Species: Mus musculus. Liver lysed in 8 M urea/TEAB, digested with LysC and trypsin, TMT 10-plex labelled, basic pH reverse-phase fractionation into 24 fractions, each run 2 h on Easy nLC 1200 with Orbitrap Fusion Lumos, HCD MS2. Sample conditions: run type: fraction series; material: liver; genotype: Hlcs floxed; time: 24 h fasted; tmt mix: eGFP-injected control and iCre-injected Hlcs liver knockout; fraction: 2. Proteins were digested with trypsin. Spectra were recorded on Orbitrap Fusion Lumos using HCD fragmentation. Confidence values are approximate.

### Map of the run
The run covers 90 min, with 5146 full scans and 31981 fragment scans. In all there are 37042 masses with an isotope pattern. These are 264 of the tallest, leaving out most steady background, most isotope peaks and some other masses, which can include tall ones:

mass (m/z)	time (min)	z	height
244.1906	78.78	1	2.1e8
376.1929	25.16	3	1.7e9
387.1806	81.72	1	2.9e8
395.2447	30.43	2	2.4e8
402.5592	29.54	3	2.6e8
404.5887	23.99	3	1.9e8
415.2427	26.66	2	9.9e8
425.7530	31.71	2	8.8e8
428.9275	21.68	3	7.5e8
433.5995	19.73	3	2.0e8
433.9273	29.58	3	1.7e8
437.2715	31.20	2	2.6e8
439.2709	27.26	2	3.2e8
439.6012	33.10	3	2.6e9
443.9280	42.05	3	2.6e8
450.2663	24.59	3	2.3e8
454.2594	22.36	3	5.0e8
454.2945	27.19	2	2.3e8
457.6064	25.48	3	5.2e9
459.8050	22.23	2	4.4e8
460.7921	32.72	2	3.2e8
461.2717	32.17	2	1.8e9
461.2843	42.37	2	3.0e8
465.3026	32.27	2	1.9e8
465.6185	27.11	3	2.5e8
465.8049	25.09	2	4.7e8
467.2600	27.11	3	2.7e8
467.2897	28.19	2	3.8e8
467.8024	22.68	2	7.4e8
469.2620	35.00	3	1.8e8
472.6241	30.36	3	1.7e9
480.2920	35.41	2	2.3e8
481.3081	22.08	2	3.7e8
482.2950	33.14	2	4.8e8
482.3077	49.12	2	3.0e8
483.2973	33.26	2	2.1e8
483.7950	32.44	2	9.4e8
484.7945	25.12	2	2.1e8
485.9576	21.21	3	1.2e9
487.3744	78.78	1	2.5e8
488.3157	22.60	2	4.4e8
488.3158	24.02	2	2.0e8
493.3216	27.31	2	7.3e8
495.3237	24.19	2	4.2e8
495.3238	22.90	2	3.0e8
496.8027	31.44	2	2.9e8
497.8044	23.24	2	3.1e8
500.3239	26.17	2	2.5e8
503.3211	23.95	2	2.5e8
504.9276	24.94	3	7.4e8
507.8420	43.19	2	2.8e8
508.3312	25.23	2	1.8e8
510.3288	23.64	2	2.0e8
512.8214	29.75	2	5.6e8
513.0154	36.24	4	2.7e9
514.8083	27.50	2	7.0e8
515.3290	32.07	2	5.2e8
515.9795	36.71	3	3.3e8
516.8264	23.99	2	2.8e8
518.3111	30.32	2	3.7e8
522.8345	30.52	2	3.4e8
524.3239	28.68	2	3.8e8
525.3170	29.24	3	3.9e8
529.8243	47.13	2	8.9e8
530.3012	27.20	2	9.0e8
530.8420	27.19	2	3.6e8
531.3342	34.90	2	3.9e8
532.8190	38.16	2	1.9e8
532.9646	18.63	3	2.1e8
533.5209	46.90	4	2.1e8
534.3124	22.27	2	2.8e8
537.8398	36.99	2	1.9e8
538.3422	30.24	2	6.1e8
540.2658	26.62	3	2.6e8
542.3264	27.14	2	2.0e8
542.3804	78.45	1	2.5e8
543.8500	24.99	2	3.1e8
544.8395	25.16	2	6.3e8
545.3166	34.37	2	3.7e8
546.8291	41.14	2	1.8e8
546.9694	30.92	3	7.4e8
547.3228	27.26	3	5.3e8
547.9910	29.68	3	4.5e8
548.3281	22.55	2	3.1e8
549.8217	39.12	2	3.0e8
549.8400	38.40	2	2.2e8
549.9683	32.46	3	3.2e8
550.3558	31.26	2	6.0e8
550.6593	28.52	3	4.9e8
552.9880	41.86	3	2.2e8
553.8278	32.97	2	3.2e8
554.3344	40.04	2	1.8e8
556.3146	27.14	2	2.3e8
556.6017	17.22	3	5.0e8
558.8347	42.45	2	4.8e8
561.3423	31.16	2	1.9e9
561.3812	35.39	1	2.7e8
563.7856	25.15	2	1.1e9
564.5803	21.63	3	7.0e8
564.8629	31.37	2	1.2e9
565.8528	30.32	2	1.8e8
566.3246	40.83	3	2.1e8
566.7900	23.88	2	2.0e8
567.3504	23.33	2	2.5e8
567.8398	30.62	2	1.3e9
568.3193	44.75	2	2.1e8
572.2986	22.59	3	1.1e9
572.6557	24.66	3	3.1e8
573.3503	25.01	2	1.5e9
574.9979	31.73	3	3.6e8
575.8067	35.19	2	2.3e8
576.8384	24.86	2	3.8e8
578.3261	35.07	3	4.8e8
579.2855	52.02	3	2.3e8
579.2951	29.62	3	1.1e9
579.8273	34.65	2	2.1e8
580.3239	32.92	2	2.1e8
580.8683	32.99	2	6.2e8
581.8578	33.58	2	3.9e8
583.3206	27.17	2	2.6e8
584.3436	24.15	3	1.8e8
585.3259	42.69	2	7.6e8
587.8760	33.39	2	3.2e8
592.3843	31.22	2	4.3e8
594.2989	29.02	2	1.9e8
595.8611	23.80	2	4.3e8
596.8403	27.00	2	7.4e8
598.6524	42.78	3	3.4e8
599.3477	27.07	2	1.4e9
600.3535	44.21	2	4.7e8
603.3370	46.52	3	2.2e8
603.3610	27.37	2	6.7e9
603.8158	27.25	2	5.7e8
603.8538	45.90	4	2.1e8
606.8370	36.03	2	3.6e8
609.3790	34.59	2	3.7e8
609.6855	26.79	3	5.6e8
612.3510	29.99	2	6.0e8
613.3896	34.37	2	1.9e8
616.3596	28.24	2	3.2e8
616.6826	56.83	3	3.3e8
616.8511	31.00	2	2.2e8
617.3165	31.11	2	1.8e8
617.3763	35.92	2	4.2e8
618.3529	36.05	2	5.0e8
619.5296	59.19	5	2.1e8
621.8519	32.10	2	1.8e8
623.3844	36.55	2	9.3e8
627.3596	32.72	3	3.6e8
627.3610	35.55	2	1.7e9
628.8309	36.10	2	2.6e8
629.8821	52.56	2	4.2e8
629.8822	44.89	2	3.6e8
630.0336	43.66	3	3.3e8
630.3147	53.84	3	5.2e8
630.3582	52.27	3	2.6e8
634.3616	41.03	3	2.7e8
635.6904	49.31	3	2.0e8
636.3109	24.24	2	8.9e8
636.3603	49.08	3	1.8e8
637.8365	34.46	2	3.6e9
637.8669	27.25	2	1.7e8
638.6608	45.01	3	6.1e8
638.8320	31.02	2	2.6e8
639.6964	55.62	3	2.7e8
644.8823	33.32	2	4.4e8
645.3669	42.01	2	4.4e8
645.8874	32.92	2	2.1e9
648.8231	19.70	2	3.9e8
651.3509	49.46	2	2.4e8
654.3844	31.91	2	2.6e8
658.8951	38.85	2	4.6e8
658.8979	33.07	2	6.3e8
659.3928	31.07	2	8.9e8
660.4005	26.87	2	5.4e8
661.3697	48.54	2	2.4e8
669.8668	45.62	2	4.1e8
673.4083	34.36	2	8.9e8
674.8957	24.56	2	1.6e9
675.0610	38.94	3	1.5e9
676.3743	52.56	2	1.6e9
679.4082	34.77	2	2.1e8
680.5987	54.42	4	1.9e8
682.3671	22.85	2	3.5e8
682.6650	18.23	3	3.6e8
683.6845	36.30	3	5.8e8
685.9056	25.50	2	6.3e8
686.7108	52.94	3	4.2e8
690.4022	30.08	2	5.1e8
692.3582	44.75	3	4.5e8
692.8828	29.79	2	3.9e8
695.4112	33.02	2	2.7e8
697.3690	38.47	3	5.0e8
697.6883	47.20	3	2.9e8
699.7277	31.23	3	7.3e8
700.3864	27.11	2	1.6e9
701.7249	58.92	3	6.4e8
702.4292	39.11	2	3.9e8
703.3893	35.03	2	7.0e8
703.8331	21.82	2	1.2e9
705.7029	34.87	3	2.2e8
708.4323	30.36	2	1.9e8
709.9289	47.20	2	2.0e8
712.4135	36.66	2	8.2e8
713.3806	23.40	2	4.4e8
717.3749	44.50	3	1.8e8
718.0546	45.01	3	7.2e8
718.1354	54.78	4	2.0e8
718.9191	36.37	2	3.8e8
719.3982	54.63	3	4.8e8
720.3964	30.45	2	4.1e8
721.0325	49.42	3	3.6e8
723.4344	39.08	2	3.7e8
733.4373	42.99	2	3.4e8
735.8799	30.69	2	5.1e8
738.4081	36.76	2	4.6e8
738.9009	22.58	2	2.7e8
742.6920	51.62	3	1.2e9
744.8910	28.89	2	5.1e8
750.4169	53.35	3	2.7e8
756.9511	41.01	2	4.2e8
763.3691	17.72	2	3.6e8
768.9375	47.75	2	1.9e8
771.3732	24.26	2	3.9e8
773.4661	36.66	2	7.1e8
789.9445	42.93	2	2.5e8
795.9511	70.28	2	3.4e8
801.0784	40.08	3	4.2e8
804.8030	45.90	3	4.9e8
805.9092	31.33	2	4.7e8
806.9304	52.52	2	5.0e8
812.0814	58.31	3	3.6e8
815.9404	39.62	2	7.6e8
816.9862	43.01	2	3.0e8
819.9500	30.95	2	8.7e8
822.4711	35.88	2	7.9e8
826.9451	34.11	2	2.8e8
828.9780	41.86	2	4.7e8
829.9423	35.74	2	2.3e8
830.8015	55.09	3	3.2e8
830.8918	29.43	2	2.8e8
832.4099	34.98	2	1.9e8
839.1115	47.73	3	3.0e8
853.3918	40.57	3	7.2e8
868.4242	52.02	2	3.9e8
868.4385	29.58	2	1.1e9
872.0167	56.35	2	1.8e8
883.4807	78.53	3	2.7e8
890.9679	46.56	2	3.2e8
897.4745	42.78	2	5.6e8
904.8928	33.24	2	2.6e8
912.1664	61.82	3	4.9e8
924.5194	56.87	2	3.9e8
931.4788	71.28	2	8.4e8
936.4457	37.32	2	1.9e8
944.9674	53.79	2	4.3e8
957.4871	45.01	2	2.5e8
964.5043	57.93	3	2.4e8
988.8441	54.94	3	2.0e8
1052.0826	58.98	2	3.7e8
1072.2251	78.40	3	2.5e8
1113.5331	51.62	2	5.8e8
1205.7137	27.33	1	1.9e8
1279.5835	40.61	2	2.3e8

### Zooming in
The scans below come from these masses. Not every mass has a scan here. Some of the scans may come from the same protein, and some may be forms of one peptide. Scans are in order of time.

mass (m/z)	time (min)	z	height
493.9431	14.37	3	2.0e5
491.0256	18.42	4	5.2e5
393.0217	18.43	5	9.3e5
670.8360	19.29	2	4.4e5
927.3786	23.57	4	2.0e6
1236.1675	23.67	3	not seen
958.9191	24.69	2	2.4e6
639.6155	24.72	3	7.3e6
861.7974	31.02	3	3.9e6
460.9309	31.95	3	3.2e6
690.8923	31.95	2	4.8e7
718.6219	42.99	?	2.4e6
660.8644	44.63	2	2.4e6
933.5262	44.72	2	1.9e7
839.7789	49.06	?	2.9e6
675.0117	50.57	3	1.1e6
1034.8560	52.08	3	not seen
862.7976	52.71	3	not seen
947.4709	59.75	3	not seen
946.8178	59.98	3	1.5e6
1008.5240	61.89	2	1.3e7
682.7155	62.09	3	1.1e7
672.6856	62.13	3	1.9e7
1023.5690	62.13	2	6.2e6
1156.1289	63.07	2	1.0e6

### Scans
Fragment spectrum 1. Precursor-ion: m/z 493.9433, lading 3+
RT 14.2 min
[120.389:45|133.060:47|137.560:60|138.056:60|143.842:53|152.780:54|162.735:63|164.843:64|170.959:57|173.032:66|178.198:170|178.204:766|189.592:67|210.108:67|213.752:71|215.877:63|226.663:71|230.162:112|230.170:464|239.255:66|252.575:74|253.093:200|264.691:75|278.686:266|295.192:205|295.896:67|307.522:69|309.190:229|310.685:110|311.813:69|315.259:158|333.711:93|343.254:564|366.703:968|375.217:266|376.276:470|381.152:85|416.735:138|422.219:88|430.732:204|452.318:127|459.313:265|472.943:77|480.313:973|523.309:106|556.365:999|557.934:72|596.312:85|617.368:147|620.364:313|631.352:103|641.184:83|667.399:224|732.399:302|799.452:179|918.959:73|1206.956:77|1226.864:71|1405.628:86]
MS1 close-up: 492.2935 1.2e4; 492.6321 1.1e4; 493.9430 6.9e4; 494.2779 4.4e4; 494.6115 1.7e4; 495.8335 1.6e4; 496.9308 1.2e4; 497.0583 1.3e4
Peptide call: [+229.1629]-IHHDQPM[+15.9949]K[+229.1629]
Probability: 99%
Lower-ranked matches: nothing close
Fragment matches: 376.276 is y1, 523.309 is y2, 620.364 is y3, 310.685 is y3^2+, 343.254 is b1, 480.313 is b2, 617.368 is b3, 309.190 is b3^2+, 732.399 is b4, 366.703 is b4^2+, 430.732 is b5^2+, 459.313 is y2-CH4SO, 556.365 is y3-CH4SO, 278.686 is y3-CH4SO^2+, 799.452 is y5-CH4SO, 422.219 is b5-NH3^2+, 315.259 is a1, 452.318 is a2, 253.093 is HD internal, 381.152 is HDQ internal, 230.170 is tag ion

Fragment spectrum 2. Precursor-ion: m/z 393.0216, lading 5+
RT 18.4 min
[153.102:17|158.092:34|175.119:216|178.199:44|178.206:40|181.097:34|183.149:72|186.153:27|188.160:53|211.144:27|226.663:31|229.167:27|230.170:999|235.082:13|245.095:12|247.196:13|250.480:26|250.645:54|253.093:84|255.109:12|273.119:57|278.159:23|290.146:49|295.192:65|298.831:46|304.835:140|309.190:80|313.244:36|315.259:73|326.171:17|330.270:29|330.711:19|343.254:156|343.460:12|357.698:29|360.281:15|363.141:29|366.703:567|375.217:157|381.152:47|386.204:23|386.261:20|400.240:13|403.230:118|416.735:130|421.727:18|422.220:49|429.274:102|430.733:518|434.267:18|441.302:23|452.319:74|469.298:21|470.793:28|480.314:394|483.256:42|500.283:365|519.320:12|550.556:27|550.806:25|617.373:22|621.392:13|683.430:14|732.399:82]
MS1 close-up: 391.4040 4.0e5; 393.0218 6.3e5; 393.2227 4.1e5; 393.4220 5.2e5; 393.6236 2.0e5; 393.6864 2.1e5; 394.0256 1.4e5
Relative to scan 1, this peptide measures about 481.26 Da heavier. Shared peaks include scan 1's b1, b2, b3, b3^2+, b4, b4^2+ and b5^2+.
Peptide call: [+229.1629]-IHHDQPM[+15.9949]K[+229.1629]PLDR
Probability: 99%
Lower-ranked matches: nothing close
Fragment matches: 175.119 is y1, 290.146 is y2, 403.230 is y3, 500.283 is y4, 250.645 is y4^2+, 429.274 is y5^2+, 343.254 is b1, 480.314 is b2, 617.373 is b3, 309.190 is b3^2+, 732.399 is b4, 366.703 is b4^2+, 430.733 is b5^2+, 158.092 is y1-NH3, 273.119 is y2-NH3, 386.204 is y3-NH3, 483.256 is y4-NH3, 357.698 is b4-H2O^2+, 421.727 is b5-H2O^2+, 422.220 is b5-NH3^2+, 315.259 is a1, 452.319 is a2, 183.149 is PL-CO internal, 211.144 is PL internal, 245.095 is PM[+15.9949] internal, 253.093 is HD internal, 326.171 is PLD internal, 381.152 is HDQ internal, 683.430 is K[+229.1629]PLD internal, 230.170 is tag ion

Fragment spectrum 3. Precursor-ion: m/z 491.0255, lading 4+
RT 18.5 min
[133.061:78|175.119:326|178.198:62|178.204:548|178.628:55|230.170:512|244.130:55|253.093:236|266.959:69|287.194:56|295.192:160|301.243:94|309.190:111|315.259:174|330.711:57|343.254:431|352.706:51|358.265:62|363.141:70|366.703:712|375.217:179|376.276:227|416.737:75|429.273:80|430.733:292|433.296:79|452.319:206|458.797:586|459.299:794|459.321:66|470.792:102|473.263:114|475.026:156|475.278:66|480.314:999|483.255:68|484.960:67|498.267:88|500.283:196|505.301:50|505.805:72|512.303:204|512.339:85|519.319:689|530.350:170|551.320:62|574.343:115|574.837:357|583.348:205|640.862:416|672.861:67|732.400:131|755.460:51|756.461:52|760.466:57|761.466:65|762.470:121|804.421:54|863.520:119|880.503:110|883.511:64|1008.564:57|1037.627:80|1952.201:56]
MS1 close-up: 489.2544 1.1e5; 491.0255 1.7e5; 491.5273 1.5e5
Same neutral mass as scan 2, in a different charge state and at about the same time. Shared peaks include that scan's b2, b3^2+, b4, b4^2+, b5^2+, y1, y4 and y5^2+.
Peptide call: [+229.1629]-IHHDQPM[+15.9949]K[+229.1629]PLDR
Probability: 99%
Lower-ranked matches: nothing close
Fragment matches: 175.119 is y1, 500.283 is y4, 429.273 is y5^2+, 551.320 is y7^2+, 672.861 is y9^2+, 343.254 is b1, 480.314 is b2, 309.190 is b3^2+, 732.400 is b4, 366.703 is b4^2+, 430.733 is b5^2+, 483.255 is y4-NH3, 1037.627 is y7-CH4SO, 519.319 is y7-CH4SO^2+, 640.862 is y9-CH4SO^2+, 315.259 is a1, 452.319 is a2, 475.026 is prec-CH4SO^4+, 230.170 is tag ion, 475.278 is prec-CH4SO^4+ isotope

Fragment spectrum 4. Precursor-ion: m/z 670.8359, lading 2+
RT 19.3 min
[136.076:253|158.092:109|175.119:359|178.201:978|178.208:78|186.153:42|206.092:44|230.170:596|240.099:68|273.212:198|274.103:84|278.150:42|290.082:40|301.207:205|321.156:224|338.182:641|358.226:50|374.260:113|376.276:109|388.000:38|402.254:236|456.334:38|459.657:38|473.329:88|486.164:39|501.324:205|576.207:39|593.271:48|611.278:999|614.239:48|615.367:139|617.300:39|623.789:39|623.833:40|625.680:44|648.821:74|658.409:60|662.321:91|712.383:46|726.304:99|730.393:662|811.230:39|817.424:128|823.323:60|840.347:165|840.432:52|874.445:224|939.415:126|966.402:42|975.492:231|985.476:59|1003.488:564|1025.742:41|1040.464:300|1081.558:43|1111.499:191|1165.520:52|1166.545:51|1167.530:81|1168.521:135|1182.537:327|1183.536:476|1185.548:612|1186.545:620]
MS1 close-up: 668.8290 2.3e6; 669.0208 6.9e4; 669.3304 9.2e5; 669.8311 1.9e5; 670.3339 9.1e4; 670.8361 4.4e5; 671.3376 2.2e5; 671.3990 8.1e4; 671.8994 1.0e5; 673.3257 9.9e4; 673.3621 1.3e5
Peptide call: [+229.1629]-ATVNDSGEYR
Probability: 99%
Lower-ranked matches: nothing close
Fragment matches: 175.119 is y1, 338.182 is y2, 611.278 is y5, 726.304 is y6, 840.347 is y7, 939.415 is y8, 1040.464 is y9, 301.207 is b1, 402.254 is b2, 501.324 is b3, 615.367 is b4, 730.393 is b5, 817.424 is b6, 874.445 is b7, 1003.488 is b8, 1166.545 is b9, 158.092 is y1-NH3, 321.156 is y2-NH3, 593.271 is y5-H2O, 823.323 is y7-NH3, 712.383 is b5-H2O, 985.476 is b8-H2O, 273.212 is a1, 374.260 is a2, 473.329 is a3, 975.492 is a8, 662.321 is prec-NH3^2+, 274.103 is SGE internal, 136.076 is imm Y, 230.170 is tag ion

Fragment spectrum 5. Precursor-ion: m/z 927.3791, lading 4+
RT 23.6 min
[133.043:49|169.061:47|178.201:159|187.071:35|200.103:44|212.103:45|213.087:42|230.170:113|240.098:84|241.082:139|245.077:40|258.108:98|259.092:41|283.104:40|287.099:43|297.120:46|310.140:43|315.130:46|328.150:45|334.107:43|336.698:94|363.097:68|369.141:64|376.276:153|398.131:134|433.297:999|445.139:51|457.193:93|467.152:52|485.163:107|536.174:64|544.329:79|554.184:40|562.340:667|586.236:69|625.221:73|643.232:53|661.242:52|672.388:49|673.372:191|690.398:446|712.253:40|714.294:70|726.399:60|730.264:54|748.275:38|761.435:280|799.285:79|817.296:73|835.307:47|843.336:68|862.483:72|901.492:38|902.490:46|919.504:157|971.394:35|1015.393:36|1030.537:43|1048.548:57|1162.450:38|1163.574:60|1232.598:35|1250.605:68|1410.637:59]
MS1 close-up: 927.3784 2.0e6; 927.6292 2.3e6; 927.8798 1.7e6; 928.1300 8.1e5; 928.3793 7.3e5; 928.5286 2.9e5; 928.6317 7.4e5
Peptide call: EGGGDSSASSPTEEEQEQGEM[+15.9949]SAC[+57.0215]SDEGTAQEGK[+229.1629]
Probability: 90%
Lower-ranked matches: nothing close
Fragment matches: 376.276 is y1, 433.297 is y2, 562.340 is y3, 690.398 is y4, 761.435 is y5, 862.483 is y6, 919.504 is y7, 1048.548 is y8, 1163.574 is y9, 1250.605 is y10, 1410.637 is y11, 187.071 is b2, 661.242 is b8, 748.275 is b9, 835.307 is b10, 1162.450 is b13, 544.329 is y3-H2O, 672.388 is y4-H2O, 673.372 is y4-NH3, 336.698 is y4-H2O^2+, 901.492 is y7-H2O, 1030.537 is y8-H2O, 1232.598 is y10-H2O, 169.061 is b2-H2O, 283.104 is b4-H2O, 398.131 is b5-H2O, 485.163 is b6-H2O, 643.232 is b8-H2O, 730.264 is b9-H2O, 817.296 is b10-H2O, 1015.393 is b12-H2O, 200.103 is AQ internal, 240.098 is EQ-H2O internal, 241.082 is EE-H2O internal, 245.077 is DE internal, 258.108 is EQ internal, 259.092 is EE internal, 287.099 is GGGD internal, 297.120 is EQG-H2O internal, 310.140 is PTE-H2O internal, 315.130 is EQG internal, 328.150 is PTE internal, 334.107 is GEM[+15.9949] internal, 363.097 is C[+57.0215]SD internal, 457.193 is PTEE internal, 586.236 is PTEEE internal, 714.294 is PTEEEQ internal, 133.043 is imm C(cam), 230.170 is tag ion

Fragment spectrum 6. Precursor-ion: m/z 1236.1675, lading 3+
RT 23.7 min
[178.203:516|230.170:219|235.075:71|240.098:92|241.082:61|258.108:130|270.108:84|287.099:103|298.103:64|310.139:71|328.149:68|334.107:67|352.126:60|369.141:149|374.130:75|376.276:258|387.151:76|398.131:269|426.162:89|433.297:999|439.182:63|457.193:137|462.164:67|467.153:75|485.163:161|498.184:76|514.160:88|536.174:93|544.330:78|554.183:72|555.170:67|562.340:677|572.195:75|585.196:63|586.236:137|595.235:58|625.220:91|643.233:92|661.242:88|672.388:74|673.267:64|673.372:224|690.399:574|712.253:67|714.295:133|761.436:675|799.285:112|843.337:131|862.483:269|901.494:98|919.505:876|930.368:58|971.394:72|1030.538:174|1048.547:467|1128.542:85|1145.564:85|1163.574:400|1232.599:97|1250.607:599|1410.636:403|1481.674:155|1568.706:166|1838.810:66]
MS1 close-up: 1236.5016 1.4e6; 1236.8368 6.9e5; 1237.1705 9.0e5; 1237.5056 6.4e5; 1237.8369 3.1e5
The same neutral mass as scan 5, at another charge and at about the same time. Recurring here: that scan's y4, y5, y6, y7, y8, y9, y10 and y11.
Peptide call: EGGGDSSASSPTEEEQEQGEM[+15.9949]SAC[+57.0215]SDEGTAQEGK[+229.1629]
Probability: 85%
Lower-ranked matches: other, probability 15%
Fragment matches: 376.276 is y1, 433.297 is y2, 562.340 is y3, 690.399 is y4, 761.436 is y5, 862.483 is y6, 919.505 is y7, 1048.547 is y8, 1163.574 is y9, 1250.607 is y10, 1410.636 is y11, 1481.674 is y12, 1568.706 is y13, 661.242 is b8, 544.330 is y3-H2O, 672.388 is y4-H2O, 673.372 is y4-NH3, 901.494 is y7-H2O, 1030.538 is y8-H2O, 1145.564 is y9-H2O, 1232.599 is y10-H2O, 398.131 is b5-H2O, 485.163 is b6-H2O, 572.195 is b7-H2O, 643.233 is b8-H2O, 235.075 is M[+15.9949]S internal, 240.098 is EQ-H2O internal, 258.108 is EQ internal, 287.099 is GGGD internal, 310.139 is PTE-H2O internal, 328.149 is PTE internal, 334.107 is GEM[+15.9949] internal, 369.141 is EEQ-H2O internal, 387.151 is EEQ internal, 457.193 is PTEE internal, 462.164 is QGEM[+15.9949] internal, 586.236 is PTEEE internal, 714.295 is PTEEEQ internal, 230.170 is tag ion

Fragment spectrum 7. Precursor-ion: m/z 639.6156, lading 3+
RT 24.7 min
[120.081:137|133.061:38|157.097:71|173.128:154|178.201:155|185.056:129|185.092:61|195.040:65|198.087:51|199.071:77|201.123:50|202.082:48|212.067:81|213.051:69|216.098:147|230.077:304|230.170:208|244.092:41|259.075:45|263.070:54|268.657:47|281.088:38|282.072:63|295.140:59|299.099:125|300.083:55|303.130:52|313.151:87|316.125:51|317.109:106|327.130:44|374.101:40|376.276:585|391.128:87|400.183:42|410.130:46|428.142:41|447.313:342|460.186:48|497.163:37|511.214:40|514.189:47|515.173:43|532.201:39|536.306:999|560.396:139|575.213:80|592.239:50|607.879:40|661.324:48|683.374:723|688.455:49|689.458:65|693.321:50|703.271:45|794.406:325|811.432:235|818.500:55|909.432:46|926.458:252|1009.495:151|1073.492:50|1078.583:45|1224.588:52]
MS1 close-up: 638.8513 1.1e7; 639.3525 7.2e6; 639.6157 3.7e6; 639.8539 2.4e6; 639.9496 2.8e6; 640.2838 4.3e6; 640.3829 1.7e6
Peptide call: DNSQSPSQM[+15.9949]DQFC[+57.0215]K[+229.1629]
Probability: 98%
Lower-ranked matches: nothing close
Fragment matches: 376.276 is y1, 536.306 is y2, 268.657 is y2^2+, 683.374 is y3, 811.432 is y4, 926.458 is y5, 1073.492 is y6, 693.321 is y9^2+, 230.077 is b2, 317.109 is b3, 532.201 is b5, 794.406 is y4-NH3, 909.432 is y5-NH3, 1009.495 is y6-CH4SO, 1224.588 is y8-CH4SO, 661.324 is y9-CH4SO^2+, 212.067 is b2-H2O, 213.051 is b2-NH3, 299.099 is b3-H2O, 300.083 is b3-NH3, 428.142 is b4-NH3, 514.189 is b5-H2O, 515.173 is b5-NH3, 202.082 is a2, 157.097 is SP-CO internal, 185.092 is SP internal, 198.087 is SQ-H2O internal, 216.098 is SQ internal, 244.092 is DQ internal, 263.070 is M[+15.9949]D internal, 295.140 is QSP-H2O internal, 303.130 is SQS internal, 313.151 is QSP internal, 391.128 is QM[+15.9949]D internal, 400.183 is SQSP internal, 460.186 is PSQM[+15.9949] internal, 575.213 is PSQM[+15.9949]D internal, 703.271 is PSQM[+15.9949]DQ internal, 120.081 is imm F, 230.170 is tag ion

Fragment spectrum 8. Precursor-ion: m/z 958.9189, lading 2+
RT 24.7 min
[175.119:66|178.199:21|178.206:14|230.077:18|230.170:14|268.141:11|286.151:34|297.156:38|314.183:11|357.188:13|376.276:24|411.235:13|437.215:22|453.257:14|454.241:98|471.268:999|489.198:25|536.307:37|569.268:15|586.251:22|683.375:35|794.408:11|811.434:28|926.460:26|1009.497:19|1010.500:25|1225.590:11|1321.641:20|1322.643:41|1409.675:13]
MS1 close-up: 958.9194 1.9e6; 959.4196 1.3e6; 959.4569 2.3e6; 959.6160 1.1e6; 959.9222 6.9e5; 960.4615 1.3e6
Same neutral mass as scan 7, at another charge and at about the same time. The peaks in common include scan 7's b2, y1, y2, y3, y4 and y5.
Peptide call: DNSQSPSQM[+15.9949]DQFC[+57.0215]K[+229.1629]
Probability: 85%
Lower-ranked matches: other, probability 15%
Fragment matches: 376.276 is y1, 536.307 is y2, 683.375 is y3, 811.434 is y4, 926.460 is y5, 230.077 is b2, 794.408 is y4-NH3, 1009.497 is y6-CH4SO, 1321.641 is y9-CH4SO, 230.170 is tag ion

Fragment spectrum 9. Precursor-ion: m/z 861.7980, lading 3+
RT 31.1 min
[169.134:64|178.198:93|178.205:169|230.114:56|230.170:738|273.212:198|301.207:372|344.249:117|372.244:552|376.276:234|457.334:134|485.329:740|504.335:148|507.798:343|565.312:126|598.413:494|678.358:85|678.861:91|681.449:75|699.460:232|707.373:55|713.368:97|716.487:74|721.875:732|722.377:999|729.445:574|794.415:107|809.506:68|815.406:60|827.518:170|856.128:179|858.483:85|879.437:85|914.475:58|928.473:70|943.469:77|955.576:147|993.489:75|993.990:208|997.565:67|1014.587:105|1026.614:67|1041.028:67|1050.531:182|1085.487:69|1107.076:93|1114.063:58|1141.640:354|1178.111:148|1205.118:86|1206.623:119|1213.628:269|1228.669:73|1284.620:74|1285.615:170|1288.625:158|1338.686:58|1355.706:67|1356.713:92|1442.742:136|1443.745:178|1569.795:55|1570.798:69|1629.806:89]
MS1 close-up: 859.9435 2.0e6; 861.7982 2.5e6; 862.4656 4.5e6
Peptide call: [+229.1629]-AALLTQQADSPEDREPQQK[+229.1629]
Probability: 99%
Lower-ranked matches: nothing close
Fragment matches: 376.276 is y1, 504.335 is y2, 729.445 is y4, 858.483 is y5, 1014.587 is y6, 507.798 is y6^2+, 565.312 is y7^2+, 1355.706 is y9, 678.358 is y9^2+, 1442.742 is y10, 721.875 is y10^2+, 993.489 is y15^2+, 301.207 is b1, 372.244 is b2, 485.329 is b3, 598.413 is b4, 699.460 is b5, 827.518 is b6, 955.576 is b7, 1026.614 is b8, 1141.640 is b9, 1228.669 is b10, 1569.795 is b13, 997.565 is y6-NH3, 1338.686 is y9-NH3, 713.368 is y10-NH3^2+, 1041.028 is y16-H2O^2+, 681.449 is b5-H2O, 809.506 is b6-H2O, 273.212 is a1, 344.249 is a2, 457.334 is a3, 856.128 is prec-NH3^3+, 230.114 is TQ internal, 230.170 is tag ion, 678.861 is y9^2+ isotope, 722.377 is y10^2+ isotope, 1356.713 is y9 isotope, 1443.745 is y10 isotope, 1570.798 is b13 isotope

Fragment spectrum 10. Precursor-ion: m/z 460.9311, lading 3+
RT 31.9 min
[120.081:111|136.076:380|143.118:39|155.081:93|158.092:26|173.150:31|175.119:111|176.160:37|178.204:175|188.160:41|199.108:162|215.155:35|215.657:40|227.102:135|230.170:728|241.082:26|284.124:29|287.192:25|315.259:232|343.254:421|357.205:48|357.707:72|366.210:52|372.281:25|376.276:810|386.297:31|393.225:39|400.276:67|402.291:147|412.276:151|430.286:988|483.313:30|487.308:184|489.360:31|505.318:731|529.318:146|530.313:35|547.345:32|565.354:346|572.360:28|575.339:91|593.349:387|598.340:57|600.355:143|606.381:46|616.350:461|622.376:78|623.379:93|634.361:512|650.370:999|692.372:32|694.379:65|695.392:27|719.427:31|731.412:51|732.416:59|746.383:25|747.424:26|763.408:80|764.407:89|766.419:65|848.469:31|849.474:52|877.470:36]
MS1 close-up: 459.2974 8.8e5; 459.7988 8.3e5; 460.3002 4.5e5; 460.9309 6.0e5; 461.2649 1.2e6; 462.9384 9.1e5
Peptide call: [+229.1629]-LSYGPEEK[+229.1629]
Probability: 99%
Lower-ranked matches: nothing close
Fragment matches: 376.276 is y1, 505.318 is y2, 634.361 is y3, 731.412 is y4, 366.210 is y4^2+, 343.254 is b1, 430.286 is b2, 593.349 is b3, 650.370 is b4, 747.424 is b5, 487.308 is y2-H2O, 616.350 is y3-H2O, 357.205 is y4-H2O^2+, 412.276 is b2-H2O, 575.339 is b3-H2O, 315.259 is a1, 402.291 is a2, 565.354 is a3, 622.376 is a4, 719.427 is a5, 155.081 is GP internal, 199.108 is PE-CO internal, 227.102 is PE internal, 284.124 is GPE internal, 136.076 is imm Y, 230.170 is tag ion

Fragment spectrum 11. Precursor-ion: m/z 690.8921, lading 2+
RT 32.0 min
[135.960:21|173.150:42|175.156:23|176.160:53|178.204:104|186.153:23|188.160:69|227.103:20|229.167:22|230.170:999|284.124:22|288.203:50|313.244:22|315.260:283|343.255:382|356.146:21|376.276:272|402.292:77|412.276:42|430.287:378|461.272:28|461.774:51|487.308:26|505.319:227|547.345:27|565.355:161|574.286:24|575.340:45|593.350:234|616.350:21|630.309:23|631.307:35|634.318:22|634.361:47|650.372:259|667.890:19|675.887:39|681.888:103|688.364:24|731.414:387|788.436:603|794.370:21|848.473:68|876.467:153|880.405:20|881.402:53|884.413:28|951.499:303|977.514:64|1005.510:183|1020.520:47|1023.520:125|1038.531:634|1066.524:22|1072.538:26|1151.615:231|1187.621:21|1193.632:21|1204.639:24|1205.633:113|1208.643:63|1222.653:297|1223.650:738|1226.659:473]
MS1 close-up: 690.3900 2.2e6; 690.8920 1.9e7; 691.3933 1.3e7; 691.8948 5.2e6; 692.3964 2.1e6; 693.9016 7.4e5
Same neutral mass as scan 10, at another charge and at about the same time. Shared peaks include that scan's b1, b2, b3, b4, y1, y2, y3 and y4.
Peptide call: [+229.1629]-LSYGPEEK[+229.1629]
Probability: 99%
Lower-ranked matches: nothing close
Fragment matches: 376.276 is y1, 505.319 is y2, 634.361 is y3, 731.414 is y4, 788.436 is y5, 951.499 is y6, 1038.531 is y7, 343.255 is b1, 430.287 is b2, 593.350 is b3, 650.372 is b4, 876.467 is b6, 1005.510 is b7, 487.308 is y2-H2O, 616.350 is y3-H2O, 1020.520 is y7-H2O, 412.276 is b2-H2O, 575.340 is b3-H2O, 315.260 is a1, 402.292 is a2, 565.355 is a3, 848.473 is a6, 977.514 is a7, 681.888 is prec-H2O^2+, 227.103 is PE internal, 284.124 is GPE internal, 356.146 is PEE internal, 230.170 is tag ion

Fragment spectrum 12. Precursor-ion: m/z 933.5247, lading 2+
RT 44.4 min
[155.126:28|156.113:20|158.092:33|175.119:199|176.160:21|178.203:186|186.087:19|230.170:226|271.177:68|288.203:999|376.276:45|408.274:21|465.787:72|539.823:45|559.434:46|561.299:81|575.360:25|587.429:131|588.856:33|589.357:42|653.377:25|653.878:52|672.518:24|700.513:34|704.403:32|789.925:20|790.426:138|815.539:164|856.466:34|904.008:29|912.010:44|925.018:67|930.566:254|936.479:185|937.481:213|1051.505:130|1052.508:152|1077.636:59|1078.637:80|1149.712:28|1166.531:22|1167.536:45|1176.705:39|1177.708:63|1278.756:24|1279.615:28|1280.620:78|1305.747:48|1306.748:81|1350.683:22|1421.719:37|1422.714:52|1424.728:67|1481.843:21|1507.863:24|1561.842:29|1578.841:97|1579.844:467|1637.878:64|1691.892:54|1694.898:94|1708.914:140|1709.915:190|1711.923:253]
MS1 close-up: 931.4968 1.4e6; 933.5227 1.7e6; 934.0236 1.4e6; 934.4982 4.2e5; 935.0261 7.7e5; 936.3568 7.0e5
Peptide call: [+229.1629]-K[+229.1629]LDDFVETGDIR
Probability: 99%
Lower-ranked matches: nothing close
Fragment matches: 175.119 is y1, 288.203 is y2, 561.299 is y5, 936.479 is y8, 1051.505 is y9, 1166.531 is y10, 1279.615 is y11, 587.429 is b1, 700.513 is b2, 815.539 is b3, 930.566 is b4, 1077.636 is b5, 1176.705 is b6, 588.856 is b6^2+, 1305.747 is b7, 653.377 is b7^2+, 1578.841 is b10, 789.925 is b10^2+, 158.092 is y1-NH3, 271.177 is y2-NH3, 559.434 is a1, 672.518 is a2, 230.170 is tag ion, 589.357 is b6^2+ isotope, 937.481 is y8 isotope, 1052.508 is y9 isotope

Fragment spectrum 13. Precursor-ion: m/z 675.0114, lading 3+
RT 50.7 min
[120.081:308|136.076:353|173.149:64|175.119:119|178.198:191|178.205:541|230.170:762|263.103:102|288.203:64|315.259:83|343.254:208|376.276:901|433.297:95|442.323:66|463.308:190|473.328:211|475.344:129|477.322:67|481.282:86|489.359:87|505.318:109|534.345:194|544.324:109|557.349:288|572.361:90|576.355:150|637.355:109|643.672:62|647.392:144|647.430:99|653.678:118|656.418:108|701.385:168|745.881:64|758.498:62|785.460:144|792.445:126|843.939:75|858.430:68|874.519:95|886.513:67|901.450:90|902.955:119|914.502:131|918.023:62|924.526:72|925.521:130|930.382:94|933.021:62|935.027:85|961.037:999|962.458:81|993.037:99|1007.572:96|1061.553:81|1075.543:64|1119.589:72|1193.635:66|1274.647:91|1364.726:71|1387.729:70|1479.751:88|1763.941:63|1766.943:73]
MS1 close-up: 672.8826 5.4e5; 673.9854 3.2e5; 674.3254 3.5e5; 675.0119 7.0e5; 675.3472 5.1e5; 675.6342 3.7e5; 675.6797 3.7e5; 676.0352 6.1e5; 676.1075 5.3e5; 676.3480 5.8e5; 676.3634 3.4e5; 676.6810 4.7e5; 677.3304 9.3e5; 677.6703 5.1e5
Peptide call: unassigned

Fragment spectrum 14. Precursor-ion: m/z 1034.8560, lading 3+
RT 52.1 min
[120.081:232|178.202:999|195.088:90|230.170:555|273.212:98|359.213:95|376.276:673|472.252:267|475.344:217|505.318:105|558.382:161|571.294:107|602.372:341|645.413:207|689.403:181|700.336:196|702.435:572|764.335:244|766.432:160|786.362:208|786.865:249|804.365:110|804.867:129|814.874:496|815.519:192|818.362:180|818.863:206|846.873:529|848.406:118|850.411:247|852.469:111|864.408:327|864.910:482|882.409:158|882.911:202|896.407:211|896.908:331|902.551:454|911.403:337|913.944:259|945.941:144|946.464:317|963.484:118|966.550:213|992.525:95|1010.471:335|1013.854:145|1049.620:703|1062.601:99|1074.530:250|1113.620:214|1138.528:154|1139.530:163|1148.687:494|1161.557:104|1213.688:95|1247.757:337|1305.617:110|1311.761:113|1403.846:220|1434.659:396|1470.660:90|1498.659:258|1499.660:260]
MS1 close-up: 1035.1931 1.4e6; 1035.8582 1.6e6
Peptide call: [+229.1629]-EM[+15.9949]EEFVQSSGEHGVVVFSLGSM[+15.9949]VK[+229.1629]
Probability: 99%
Lower-ranked matches: nothing close
Fragment matches: 376.276 is y1, 475.344 is y2, 766.432 is y5, 966.550 is y7, 1113.620 is y8, 1311.761 is y10, 359.213 is b1, 764.335 is b4, 911.403 is b5, 1010.471 is b6, 1138.528 is b7, 1498.659 is b11, 818.362 is b12^2+, 846.873 is b13^2+, 896.407 is b14^2+, 945.941 is b15^2+, 558.382 is y3-CH4SO, 645.413 is y4-CH4SO, 702.435 is y5-CH4SO, 815.519 is y6-CH4SO, 902.551 is y7-CH4SO, 1049.620 is y8-CH4SO, 1148.687 is y9-CH4SO, 1247.757 is y10-CH4SO, 1403.846 is y12-CH4SO, 571.294 is b3-CH4SO, 700.336 is b4-CH4SO, 1074.530 is b7-CH4SO, 1161.557 is b8-CH4SO, 1434.659 is b11-CH4SO, 1305.617 is b22-H2O^2+, 1470.660 is a11, 120.081 is imm F, 230.170 is tag ion, 818.863 is b12^2+ isotope, 896.908 is b14^2+ isotope, 1139.530 is b7 isotope, 1499.660 is b11 isotope

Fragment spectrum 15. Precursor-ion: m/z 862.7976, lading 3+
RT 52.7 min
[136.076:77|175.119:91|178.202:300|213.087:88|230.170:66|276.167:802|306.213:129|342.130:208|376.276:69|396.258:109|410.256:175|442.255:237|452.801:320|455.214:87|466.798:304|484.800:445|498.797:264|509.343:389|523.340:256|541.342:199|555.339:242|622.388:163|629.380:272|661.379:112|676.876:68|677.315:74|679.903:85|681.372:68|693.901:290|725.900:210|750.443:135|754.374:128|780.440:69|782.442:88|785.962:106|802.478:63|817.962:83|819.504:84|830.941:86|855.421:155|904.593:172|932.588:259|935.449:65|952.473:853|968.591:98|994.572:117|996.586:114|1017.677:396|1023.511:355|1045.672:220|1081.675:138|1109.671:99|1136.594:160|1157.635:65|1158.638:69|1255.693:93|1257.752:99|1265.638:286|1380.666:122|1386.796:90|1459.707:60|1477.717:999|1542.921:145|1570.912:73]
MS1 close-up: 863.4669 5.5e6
Peptide call: [+229.1629]-GRPVPM[+15.9949]LIPDELAPTYSLDTR
Probability: 99%
Lower-ranked matches: nothing close
Fragment matches: 175.119 is y1, 276.167 is y2, 754.374 is y6, 855.421 is y7, 952.473 is y8, 1023.511 is y9, 1136.594 is y10, 1265.638 is y11, 1380.666 is y12, 1477.717 is y13, 442.255 is b6^2+, 996.586 is b7, 498.797 is b7^2+, 1109.671 is b8, 555.339 is b8^2+, 661.379 is b10^2+, 725.900 is b11^2+, 782.442 is b12^2+, 817.962 is b13^2+, 935.449 is y8-NH3, 1459.707 is y13-H2O, 622.388 is b4-NH3, 819.504 is b6-CH4SO, 932.588 is b7-CH4SO, 1045.672 is b8-CH4SO, 1257.752 is b10-CH4SO, 1386.796 is b11-CH4SO, 1570.912 is b13-CH4SO, 968.591 is a7, 1081.675 is a8, 213.087 is PD internal, 342.130 is PDE internal, 455.214 is IPDE internal, 677.315 is PTYSLD internal, 136.076 is imm Y, 230.170 is tag ion

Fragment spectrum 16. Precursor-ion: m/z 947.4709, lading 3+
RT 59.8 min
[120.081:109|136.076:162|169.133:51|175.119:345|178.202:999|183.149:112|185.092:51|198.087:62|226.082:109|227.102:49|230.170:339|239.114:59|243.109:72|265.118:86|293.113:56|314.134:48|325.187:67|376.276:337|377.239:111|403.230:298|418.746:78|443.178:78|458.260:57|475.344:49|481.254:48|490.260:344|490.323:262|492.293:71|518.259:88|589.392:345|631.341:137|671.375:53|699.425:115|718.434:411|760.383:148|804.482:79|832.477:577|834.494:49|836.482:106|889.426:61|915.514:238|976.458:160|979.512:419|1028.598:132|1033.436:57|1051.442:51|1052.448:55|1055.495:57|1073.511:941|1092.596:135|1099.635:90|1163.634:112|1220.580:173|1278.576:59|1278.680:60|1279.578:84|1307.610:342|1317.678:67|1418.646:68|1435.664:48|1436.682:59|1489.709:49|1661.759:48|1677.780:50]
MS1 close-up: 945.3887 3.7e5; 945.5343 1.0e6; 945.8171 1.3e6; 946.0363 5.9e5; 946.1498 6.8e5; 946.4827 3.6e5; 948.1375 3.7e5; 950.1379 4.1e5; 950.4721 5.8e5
Peptide call: [+229.1629]-FLVENM[+15.9949]LANQQSFPSEEIDLDR
Probability: 99%
Lower-ranked matches: nothing close
Fragment matches: 175.119 is y1, 403.230 is y3, 518.259 is y4, 631.341 is y5, 760.383 is y6, 889.426 is y7, 976.458 is y8, 1073.511 is y9, 1220.580 is y10, 1307.610 is y11, 1435.664 is y12, 1677.780 is y14, 377.239 is b1, 490.323 is b2, 589.392 is b3, 718.434 is b4, 832.477 is b5, 979.512 is b6, 1092.596 is b7, 1163.634 is b8, 1055.495 is y9-H2O, 1418.646 is y12-NH3, 915.514 is b6-CH4SO, 1028.598 is b7-CH4SO, 1099.635 is b8-CH4SO, 804.482 is a5, 185.092 is PS internal, 243.109 is NQ internal, 314.134 is PSE internal, 443.178 is PSEE internal, 120.081 is imm F, 230.170 is tag ion

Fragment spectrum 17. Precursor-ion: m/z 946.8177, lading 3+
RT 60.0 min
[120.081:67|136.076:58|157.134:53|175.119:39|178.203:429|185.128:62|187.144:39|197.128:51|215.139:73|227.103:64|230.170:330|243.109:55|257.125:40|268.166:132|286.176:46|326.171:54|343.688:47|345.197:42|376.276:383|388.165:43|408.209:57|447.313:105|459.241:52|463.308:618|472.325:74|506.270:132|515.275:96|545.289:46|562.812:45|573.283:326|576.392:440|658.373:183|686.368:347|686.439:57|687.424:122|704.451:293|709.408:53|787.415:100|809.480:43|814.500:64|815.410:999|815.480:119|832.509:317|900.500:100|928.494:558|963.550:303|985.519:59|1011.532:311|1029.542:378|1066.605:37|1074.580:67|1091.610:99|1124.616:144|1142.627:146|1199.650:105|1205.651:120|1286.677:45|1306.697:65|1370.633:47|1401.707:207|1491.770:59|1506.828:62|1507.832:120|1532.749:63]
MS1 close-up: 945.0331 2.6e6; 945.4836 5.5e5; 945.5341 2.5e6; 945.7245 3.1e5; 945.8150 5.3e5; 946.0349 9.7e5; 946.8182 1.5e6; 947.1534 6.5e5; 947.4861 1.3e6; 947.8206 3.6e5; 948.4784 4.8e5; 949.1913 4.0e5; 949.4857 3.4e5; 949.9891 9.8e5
Peptide call: [+229.1629]-DNNIEITLGSDMTNQMQQLSK[+229.1629]
Probability: 99%
Lower-ranked matches: nothing close
Fragment matches: 376.276 is y1, 463.308 is y2, 576.392 is y3, 704.451 is y4, 832.509 is y5, 963.550 is y6, 1091.610 is y7, 1205.651 is y8, 1306.697 is y9, 345.197 is b1, 459.241 is b2, 573.283 is b3, 686.368 is b4, 815.410 is b5, 928.494 is b6, 1029.542 is b7, 1142.627 is b8, 1199.650 is b9, 1286.677 is b10, 1401.707 is b11, 1532.749 is b12, 686.439 is y4-H2O, 687.424 is y4-NH3, 814.500 is y5-H2O, 815.480 is y5-NH3, 1074.580 is y7-NH3, 1011.532 is b7-H2O, 1124.616 is b8-H2O, 545.289 is a3, 658.373 is a4, 787.415 is a5, 900.500 is a6, 187.144 is IT-CO internal, 197.128 is IT-H2O internal, 215.139 is IT internal, 243.109 is NQ internal, 257.125 is QQ internal, 388.165 is QMQ internal, 230.170 is tag ion

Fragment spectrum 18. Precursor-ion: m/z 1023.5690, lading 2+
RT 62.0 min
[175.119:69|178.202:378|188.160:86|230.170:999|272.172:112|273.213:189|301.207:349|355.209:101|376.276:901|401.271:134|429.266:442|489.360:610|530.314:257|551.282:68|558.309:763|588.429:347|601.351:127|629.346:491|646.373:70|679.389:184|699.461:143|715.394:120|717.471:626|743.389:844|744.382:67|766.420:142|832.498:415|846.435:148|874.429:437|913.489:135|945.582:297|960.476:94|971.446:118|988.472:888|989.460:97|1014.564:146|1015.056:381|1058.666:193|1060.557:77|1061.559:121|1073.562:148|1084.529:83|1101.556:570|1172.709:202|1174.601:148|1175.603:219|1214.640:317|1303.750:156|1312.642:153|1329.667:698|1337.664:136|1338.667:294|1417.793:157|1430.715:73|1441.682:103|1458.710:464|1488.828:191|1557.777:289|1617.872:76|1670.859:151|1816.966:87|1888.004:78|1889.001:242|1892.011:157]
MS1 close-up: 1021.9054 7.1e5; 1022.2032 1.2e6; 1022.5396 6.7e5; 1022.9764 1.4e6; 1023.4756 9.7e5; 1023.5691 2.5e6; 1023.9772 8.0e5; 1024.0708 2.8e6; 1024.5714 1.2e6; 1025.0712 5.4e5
Peptide call: [+229.1629]-AQEANMNLLDEVLK[+229.1629]
Probability: 99%
Lower-ranked matches: nothing close
Fragment matches: 376.276 is y1, 489.360 is y2, 588.429 is y3, 717.471 is y4, 832.498 is y5, 945.582 is y6, 1058.666 is y7, 1172.709 is y8, 1303.750 is y9, 1417.793 is y10, 1488.828 is y11, 1617.872 is y12, 301.207 is b1, 429.266 is b2, 558.309 is b3, 629.346 is b4, 743.389 is b5, 874.429 is b6, 988.472 is b7, 1101.556 is b8, 1214.640 is b9, 1329.667 is b10, 1458.710 is b11, 1557.777 is b12, 1670.859 is b13, 699.461 is y4-H2O, 971.446 is b7-NH3, 1084.529 is b8-NH3, 1312.642 is b10-NH3, 1441.682 is b11-NH3, 273.213 is a1, 401.271 is a2, 530.314 is a3, 601.351 is a4, 715.394 is a5, 846.435 is a6, 960.476 is a7, 1073.562 is a8, 1430.715 is a11, 1014.564 is prec-H2O^2+, 1015.056 is prec-NH3^2+, 230.170 is tag ion

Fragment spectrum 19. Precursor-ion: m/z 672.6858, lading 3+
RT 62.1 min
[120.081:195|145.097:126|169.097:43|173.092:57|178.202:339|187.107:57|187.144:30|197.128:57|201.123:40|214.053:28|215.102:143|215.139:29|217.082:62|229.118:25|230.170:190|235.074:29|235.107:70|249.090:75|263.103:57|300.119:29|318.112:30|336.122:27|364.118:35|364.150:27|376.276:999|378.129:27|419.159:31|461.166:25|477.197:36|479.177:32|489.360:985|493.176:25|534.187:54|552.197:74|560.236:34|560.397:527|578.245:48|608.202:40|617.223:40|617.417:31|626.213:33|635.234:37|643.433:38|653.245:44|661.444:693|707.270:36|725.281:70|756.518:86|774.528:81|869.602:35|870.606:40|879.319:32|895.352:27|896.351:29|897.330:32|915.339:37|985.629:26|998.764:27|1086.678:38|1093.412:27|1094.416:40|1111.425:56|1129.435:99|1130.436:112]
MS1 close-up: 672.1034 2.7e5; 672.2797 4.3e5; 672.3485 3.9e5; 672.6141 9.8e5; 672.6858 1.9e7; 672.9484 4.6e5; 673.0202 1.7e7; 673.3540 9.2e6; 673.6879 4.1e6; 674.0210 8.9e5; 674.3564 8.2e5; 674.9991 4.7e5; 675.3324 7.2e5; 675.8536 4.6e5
Peptide call: VDFDTM[+15.9949]STTDLLTALK[+229.1629]
Probability: 99%
Lower-ranked matches: nothing close
Fragment matches: 376.276 is y1, 489.360 is y2, 560.397 is y3, 661.444 is y4, 774.528 is y5, 215.102 is b2, 477.197 is b4, 578.245 is b5, 725.281 is b6, 1129.435 is b10, 643.433 is y4-H2O, 756.518 is y5-H2O, 869.602 is y6-H2O, 560.236 is b5-H2O, 707.270 is b6-H2O, 895.352 is b8-H2O, 1111.425 is b10-H2O, 187.107 is a2, 145.097 is TA-CO internal, 173.092 is TA internal, 187.144 is LT-CO internal, 197.128 is LT-H2O internal, 201.123 is DL-CO internal, 215.139 is LT internal, 217.082 is DT internal, 229.118 is DL internal, 235.074 is M[+15.9949]S internal, 235.107 is DF-CO internal, 249.090 is TM[+15.9949] internal, 263.103 is DF internal, 318.112 is TM[+15.9949]S-H2O internal, 336.122 is TM[+15.9949]S internal, 364.118 is DTM[+15.9949] internal, 364.150 is FDT internal, 378.129 is DFD internal, 479.177 is DFDT internal, 120.081 is imm F, 230.170 is tag ion, 896.351 is b8-H2O isotope, 1130.436 is b10 isotope

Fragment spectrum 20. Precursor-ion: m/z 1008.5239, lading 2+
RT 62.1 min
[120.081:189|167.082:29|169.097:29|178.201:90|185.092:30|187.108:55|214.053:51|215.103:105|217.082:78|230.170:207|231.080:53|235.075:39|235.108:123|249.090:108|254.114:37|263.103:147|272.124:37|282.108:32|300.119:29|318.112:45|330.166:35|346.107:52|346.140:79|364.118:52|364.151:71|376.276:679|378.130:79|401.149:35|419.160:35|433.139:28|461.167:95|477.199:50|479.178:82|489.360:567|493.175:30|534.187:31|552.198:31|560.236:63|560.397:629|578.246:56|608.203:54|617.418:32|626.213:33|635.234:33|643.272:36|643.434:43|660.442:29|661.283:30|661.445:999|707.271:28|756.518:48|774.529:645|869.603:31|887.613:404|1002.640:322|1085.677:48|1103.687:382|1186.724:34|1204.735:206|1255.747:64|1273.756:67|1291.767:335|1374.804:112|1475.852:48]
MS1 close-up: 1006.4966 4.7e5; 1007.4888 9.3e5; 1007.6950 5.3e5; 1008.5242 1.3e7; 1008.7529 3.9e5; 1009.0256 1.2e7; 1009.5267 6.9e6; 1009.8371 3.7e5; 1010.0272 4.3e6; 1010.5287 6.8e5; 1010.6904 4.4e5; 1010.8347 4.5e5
The same neutral mass as scan 19, in a different charge state and at about the same time. Recurring here: scan 19's b2, b4, b5, y1, y2, y3, y4 and y5.
Peptide call: VDFDTM[+15.9949]STTDLLTALK[+229.1629]
Probability: 99%
Lower-ranked matches: nothing close
Fragment matches: 376.276 is y1, 489.360 is y2, 560.397 is y3, 661.445 is y4, 774.529 is y5, 887.613 is y6, 1002.640 is y7, 1103.687 is y8, 1204.735 is y9, 1291.767 is y10, 215.103 is b2, 477.199 is b4, 578.246 is b5, 643.434 is y4-H2O, 756.518 is y5-H2O, 869.603 is y6-H2O, 1085.677 is y8-H2O, 1186.724 is y9-H2O, 1273.756 is y10-H2O, 1374.804 is y11-CH4SO, 1475.852 is y12-CH4SO, 560.236 is b5-H2O, 661.283 is b6-CH4SO, 707.271 is b6-H2O, 187.108 is a2, 217.082 is DT internal, 231.080 is TM[+15.9949]-H2O internal, 235.075 is M[+15.9949]S internal, 235.108 is DF-CO internal, 249.090 is TM[+15.9949] internal, 263.103 is DF internal, 330.166 is TDL internal, 346.107 is DTM[+15.9949]-H2O internal, 346.140 is FDT-H2O internal, 364.118 is DTM[+15.9949] internal, 364.151 is FDT internal, 378.130 is DFD internal, 479.178 is DFDT internal, 120.081 is imm F, 230.170 is tag ion

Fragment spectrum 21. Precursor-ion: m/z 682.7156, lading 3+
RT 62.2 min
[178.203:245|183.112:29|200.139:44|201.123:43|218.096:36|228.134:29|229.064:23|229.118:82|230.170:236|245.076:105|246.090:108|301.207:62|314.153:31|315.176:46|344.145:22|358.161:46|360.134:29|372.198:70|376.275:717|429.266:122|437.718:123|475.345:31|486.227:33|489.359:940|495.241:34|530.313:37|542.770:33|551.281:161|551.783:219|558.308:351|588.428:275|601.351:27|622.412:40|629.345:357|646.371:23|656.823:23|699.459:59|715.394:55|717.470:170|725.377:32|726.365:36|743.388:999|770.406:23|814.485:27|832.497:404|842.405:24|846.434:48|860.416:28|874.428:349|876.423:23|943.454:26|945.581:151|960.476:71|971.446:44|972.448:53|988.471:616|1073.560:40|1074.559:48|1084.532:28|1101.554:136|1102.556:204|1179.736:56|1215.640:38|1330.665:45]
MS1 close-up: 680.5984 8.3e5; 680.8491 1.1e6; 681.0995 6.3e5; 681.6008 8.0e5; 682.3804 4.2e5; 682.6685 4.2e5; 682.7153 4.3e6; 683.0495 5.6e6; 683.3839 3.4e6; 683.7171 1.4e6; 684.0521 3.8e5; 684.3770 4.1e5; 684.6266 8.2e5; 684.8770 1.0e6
Same neutral mass as scan 18, at another charge and at about the same time. Recurring here: that scan's b7, b8, y1, y2, y3, y4, y5 and y6.
Peptide call: [+229.1629]-AQEANMNLLDEVLK[+229.1629]
Probability: 99%
Lower-ranked matches: nothing close
Fragment matches: 376.275 is y1, 489.359 is y2, 588.428 is y3, 717.470 is y4, 832.497 is y5, 945.581 is y6, 301.207 is b1, 429.266 is b2, 558.308 is b3, 629.345 is b4, 743.388 is b5, 874.428 is b6, 988.471 is b7, 1101.554 is b8, 699.459 is y4-H2O, 814.485 is y5-H2O, 725.377 is b5-H2O, 726.365 is b5-NH3, 971.446 is b7-NH3, 1084.532 is b8-NH3, 530.313 is a3, 601.351 is a4, 715.394 is a5, 846.434 is a6, 960.476 is a7, 1073.560 is a8, 200.139 is NL-CO internal, 201.123 is LD-CO internal, 218.096 is NM-CO internal, 228.134 is NL internal, 229.118 is LD internal, 245.076 is DE internal, 246.090 is NM internal, 344.145 is DEV internal, 358.161 is LDE internal, 360.134 is NMN internal, 230.170 is tag ion, 972.448 is b7-NH3 isotope, 1074.559 is a8 isotope

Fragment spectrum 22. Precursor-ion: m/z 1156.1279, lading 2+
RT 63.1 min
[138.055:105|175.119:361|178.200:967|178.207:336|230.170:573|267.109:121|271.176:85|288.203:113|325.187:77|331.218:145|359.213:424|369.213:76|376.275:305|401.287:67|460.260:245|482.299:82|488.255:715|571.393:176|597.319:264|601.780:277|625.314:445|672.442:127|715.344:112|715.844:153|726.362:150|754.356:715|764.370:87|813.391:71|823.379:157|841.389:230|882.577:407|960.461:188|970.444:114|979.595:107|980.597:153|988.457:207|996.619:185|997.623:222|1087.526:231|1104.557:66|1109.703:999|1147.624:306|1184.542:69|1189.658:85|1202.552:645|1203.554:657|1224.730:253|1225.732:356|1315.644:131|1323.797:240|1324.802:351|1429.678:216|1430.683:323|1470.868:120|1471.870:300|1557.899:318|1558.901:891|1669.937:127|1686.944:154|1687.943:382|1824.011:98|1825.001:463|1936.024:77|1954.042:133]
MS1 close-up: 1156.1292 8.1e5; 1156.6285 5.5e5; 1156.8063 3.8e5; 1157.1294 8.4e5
Peptide call: [+229.1629]-EEHESFVDINPLTGIILR
Probability: 99%
Lower-ranked matches: nothing close
Fragment matches: 175.119 is y1, 288.203 is y2, 401.287 is y3, 571.393 is y5, 672.442 is y6, 882.577 is y8, 996.619 is y9, 1109.703 is y10, 1224.730 is y11, 1323.797 is y12, 1470.868 is y13, 1557.899 is y14, 1686.944 is y15, 1824.011 is y16, 359.213 is b1, 488.255 is b2, 625.314 is b3, 754.356 is b4, 841.389 is b5, 988.457 is b6, 1087.526 is b7, 1202.552 is b8, 1315.644 is b9, 1429.678 is b10, 715.344 is b10^2+, 271.176 is y2-NH3, 979.595 is y9-NH3, 1936.024 is y17-NH3, 823.379 is b5-H2O, 970.444 is b6-H2O, 1184.542 is b8-H2O, 331.218 is a1, 460.260 is a2, 597.319 is a3, 726.362 is a4, 813.391 is a5, 960.461 is a6, 1147.624 is prec-NH3^2+, 267.109 is EH internal, 325.187 is INP internal, 369.213 is PLTG internal, 482.299 is PLTGI internal, 230.170 is tag ion, 715.844 is b10^2+ isotope, 997.623 is y9 isotope, 1203.554 is b8 isotope, 1225.732 is y11 isotope, 1324.802 is y12 isotope, 1430.683 is b10 isotope

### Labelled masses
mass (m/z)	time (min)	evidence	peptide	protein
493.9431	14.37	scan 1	[+229.1629]-IHHDQPM[+15.9949]K[+229.1629]	Ugt2b1
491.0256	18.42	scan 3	[+229.1629]-IHHDQPM[+15.9949]K[+229.1629]PLDR	Ugt2b1
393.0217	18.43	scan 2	[+229.1629]-IHHDQPM[+15.9949]K[+229.1629]PLDR	Ugt2b1
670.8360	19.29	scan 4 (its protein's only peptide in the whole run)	[+229.1629]-ATVNDSGEYR	Fcgr2 (or a close relative) (rests on one peptide)
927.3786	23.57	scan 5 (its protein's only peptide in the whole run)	EGGGDSSASSPTEEEQEQGEM[+15.9949]SAC[+57.0215]SDEGTAQEGK[+229.1629]	Marcksl1 (rests on one peptide)
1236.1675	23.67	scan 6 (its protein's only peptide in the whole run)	EGGGDSSASSPTEEEQEQGEM[+15.9949]SAC[+57.0215]SDEGTAQEGK[+229.1629]	Marcksl1 (rests on one peptide)
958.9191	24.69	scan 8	DNSQSPSQM[+15.9949]DQFC[+57.0215]K[+229.1629]	Rab32
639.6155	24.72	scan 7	DNSQSPSQM[+15.9949]DQFC[+57.0215]K[+229.1629]	Rab32
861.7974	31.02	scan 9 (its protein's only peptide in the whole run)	[+229.1629]-AALLTQQADSPEDREPQQK[+229.1629]	Elac2 (rests on one peptide)
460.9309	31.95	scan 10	[+229.1629]-LSYGPEEK[+229.1629]	Aass
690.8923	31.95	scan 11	[+229.1629]-LSYGPEEK[+229.1629]	Aass
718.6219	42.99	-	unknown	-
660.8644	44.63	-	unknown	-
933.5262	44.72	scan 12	[+229.1629]-K[+229.1629]LDDFVETGDIR	Scarb2
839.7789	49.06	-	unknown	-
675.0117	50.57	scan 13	unknown	-
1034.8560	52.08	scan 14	[+229.1629]-EM[+15.9949]EEFVQSSGEHGVVVFSLGSM[+15.9949]VK[+229.1629]	Ugt2b1
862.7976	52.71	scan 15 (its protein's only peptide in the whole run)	[+229.1629]-GRPVPM[+15.9949]LIPDELAPTYSLDTR	Eml2 (rests on one peptide)
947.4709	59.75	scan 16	[+229.1629]-FLVENM[+15.9949]LANQQSFPSEEIDLDR	Rab32
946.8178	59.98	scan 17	[+229.1629]-DNNIEITLGSDMTNQMQQLSK[+229.1629]	Aass
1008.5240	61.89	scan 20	VDFDTM[+15.9949]STTDLLTALK[+229.1629]	Ugt2b1
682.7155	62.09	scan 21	[+229.1629]-AQEANMNLLDEVLK[+229.1629]	Aass
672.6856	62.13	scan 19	VDFDTM[+15.9949]STTDLLTALK[+229.1629]	Ugt2b1
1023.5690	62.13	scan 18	[+229.1629]-AQEANMNLLDEVLK[+229.1629]	Aass
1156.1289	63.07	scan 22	[+229.1629]-EEHESFVDINPLTGIILR	Scarb2

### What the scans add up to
- Scans 1, 2, 3, 14, 19 and 20: 4 peptides of UDP-glucuronosyltransferase (Ugt2b1, Q8R084). These scans cover residues 292-315, 416-431 and 449-460 of its 529 residues.
- Scans 7, 8 and 16: 2 peptides of Ras-related protein Rab-32 (Rab32, Q9CZE3). These scans cover residues 148-161 and 185-206 of its 223 residues.
- Scans 10, 11, 17, 18 and 21: 3 peptides of Alpha-aminoadipic semialdehyde synthase, mitochondrial (Aass, Q99K67). These scans cover residues 115-128, 502-522 and 826-833 of its 926 residues.
- Scans 12 and 22: 2 peptides of Lysosome membrane protein 2 (Scarb2, O35114). These scans cover residues 361-378 and 391-402 of its 478 residues.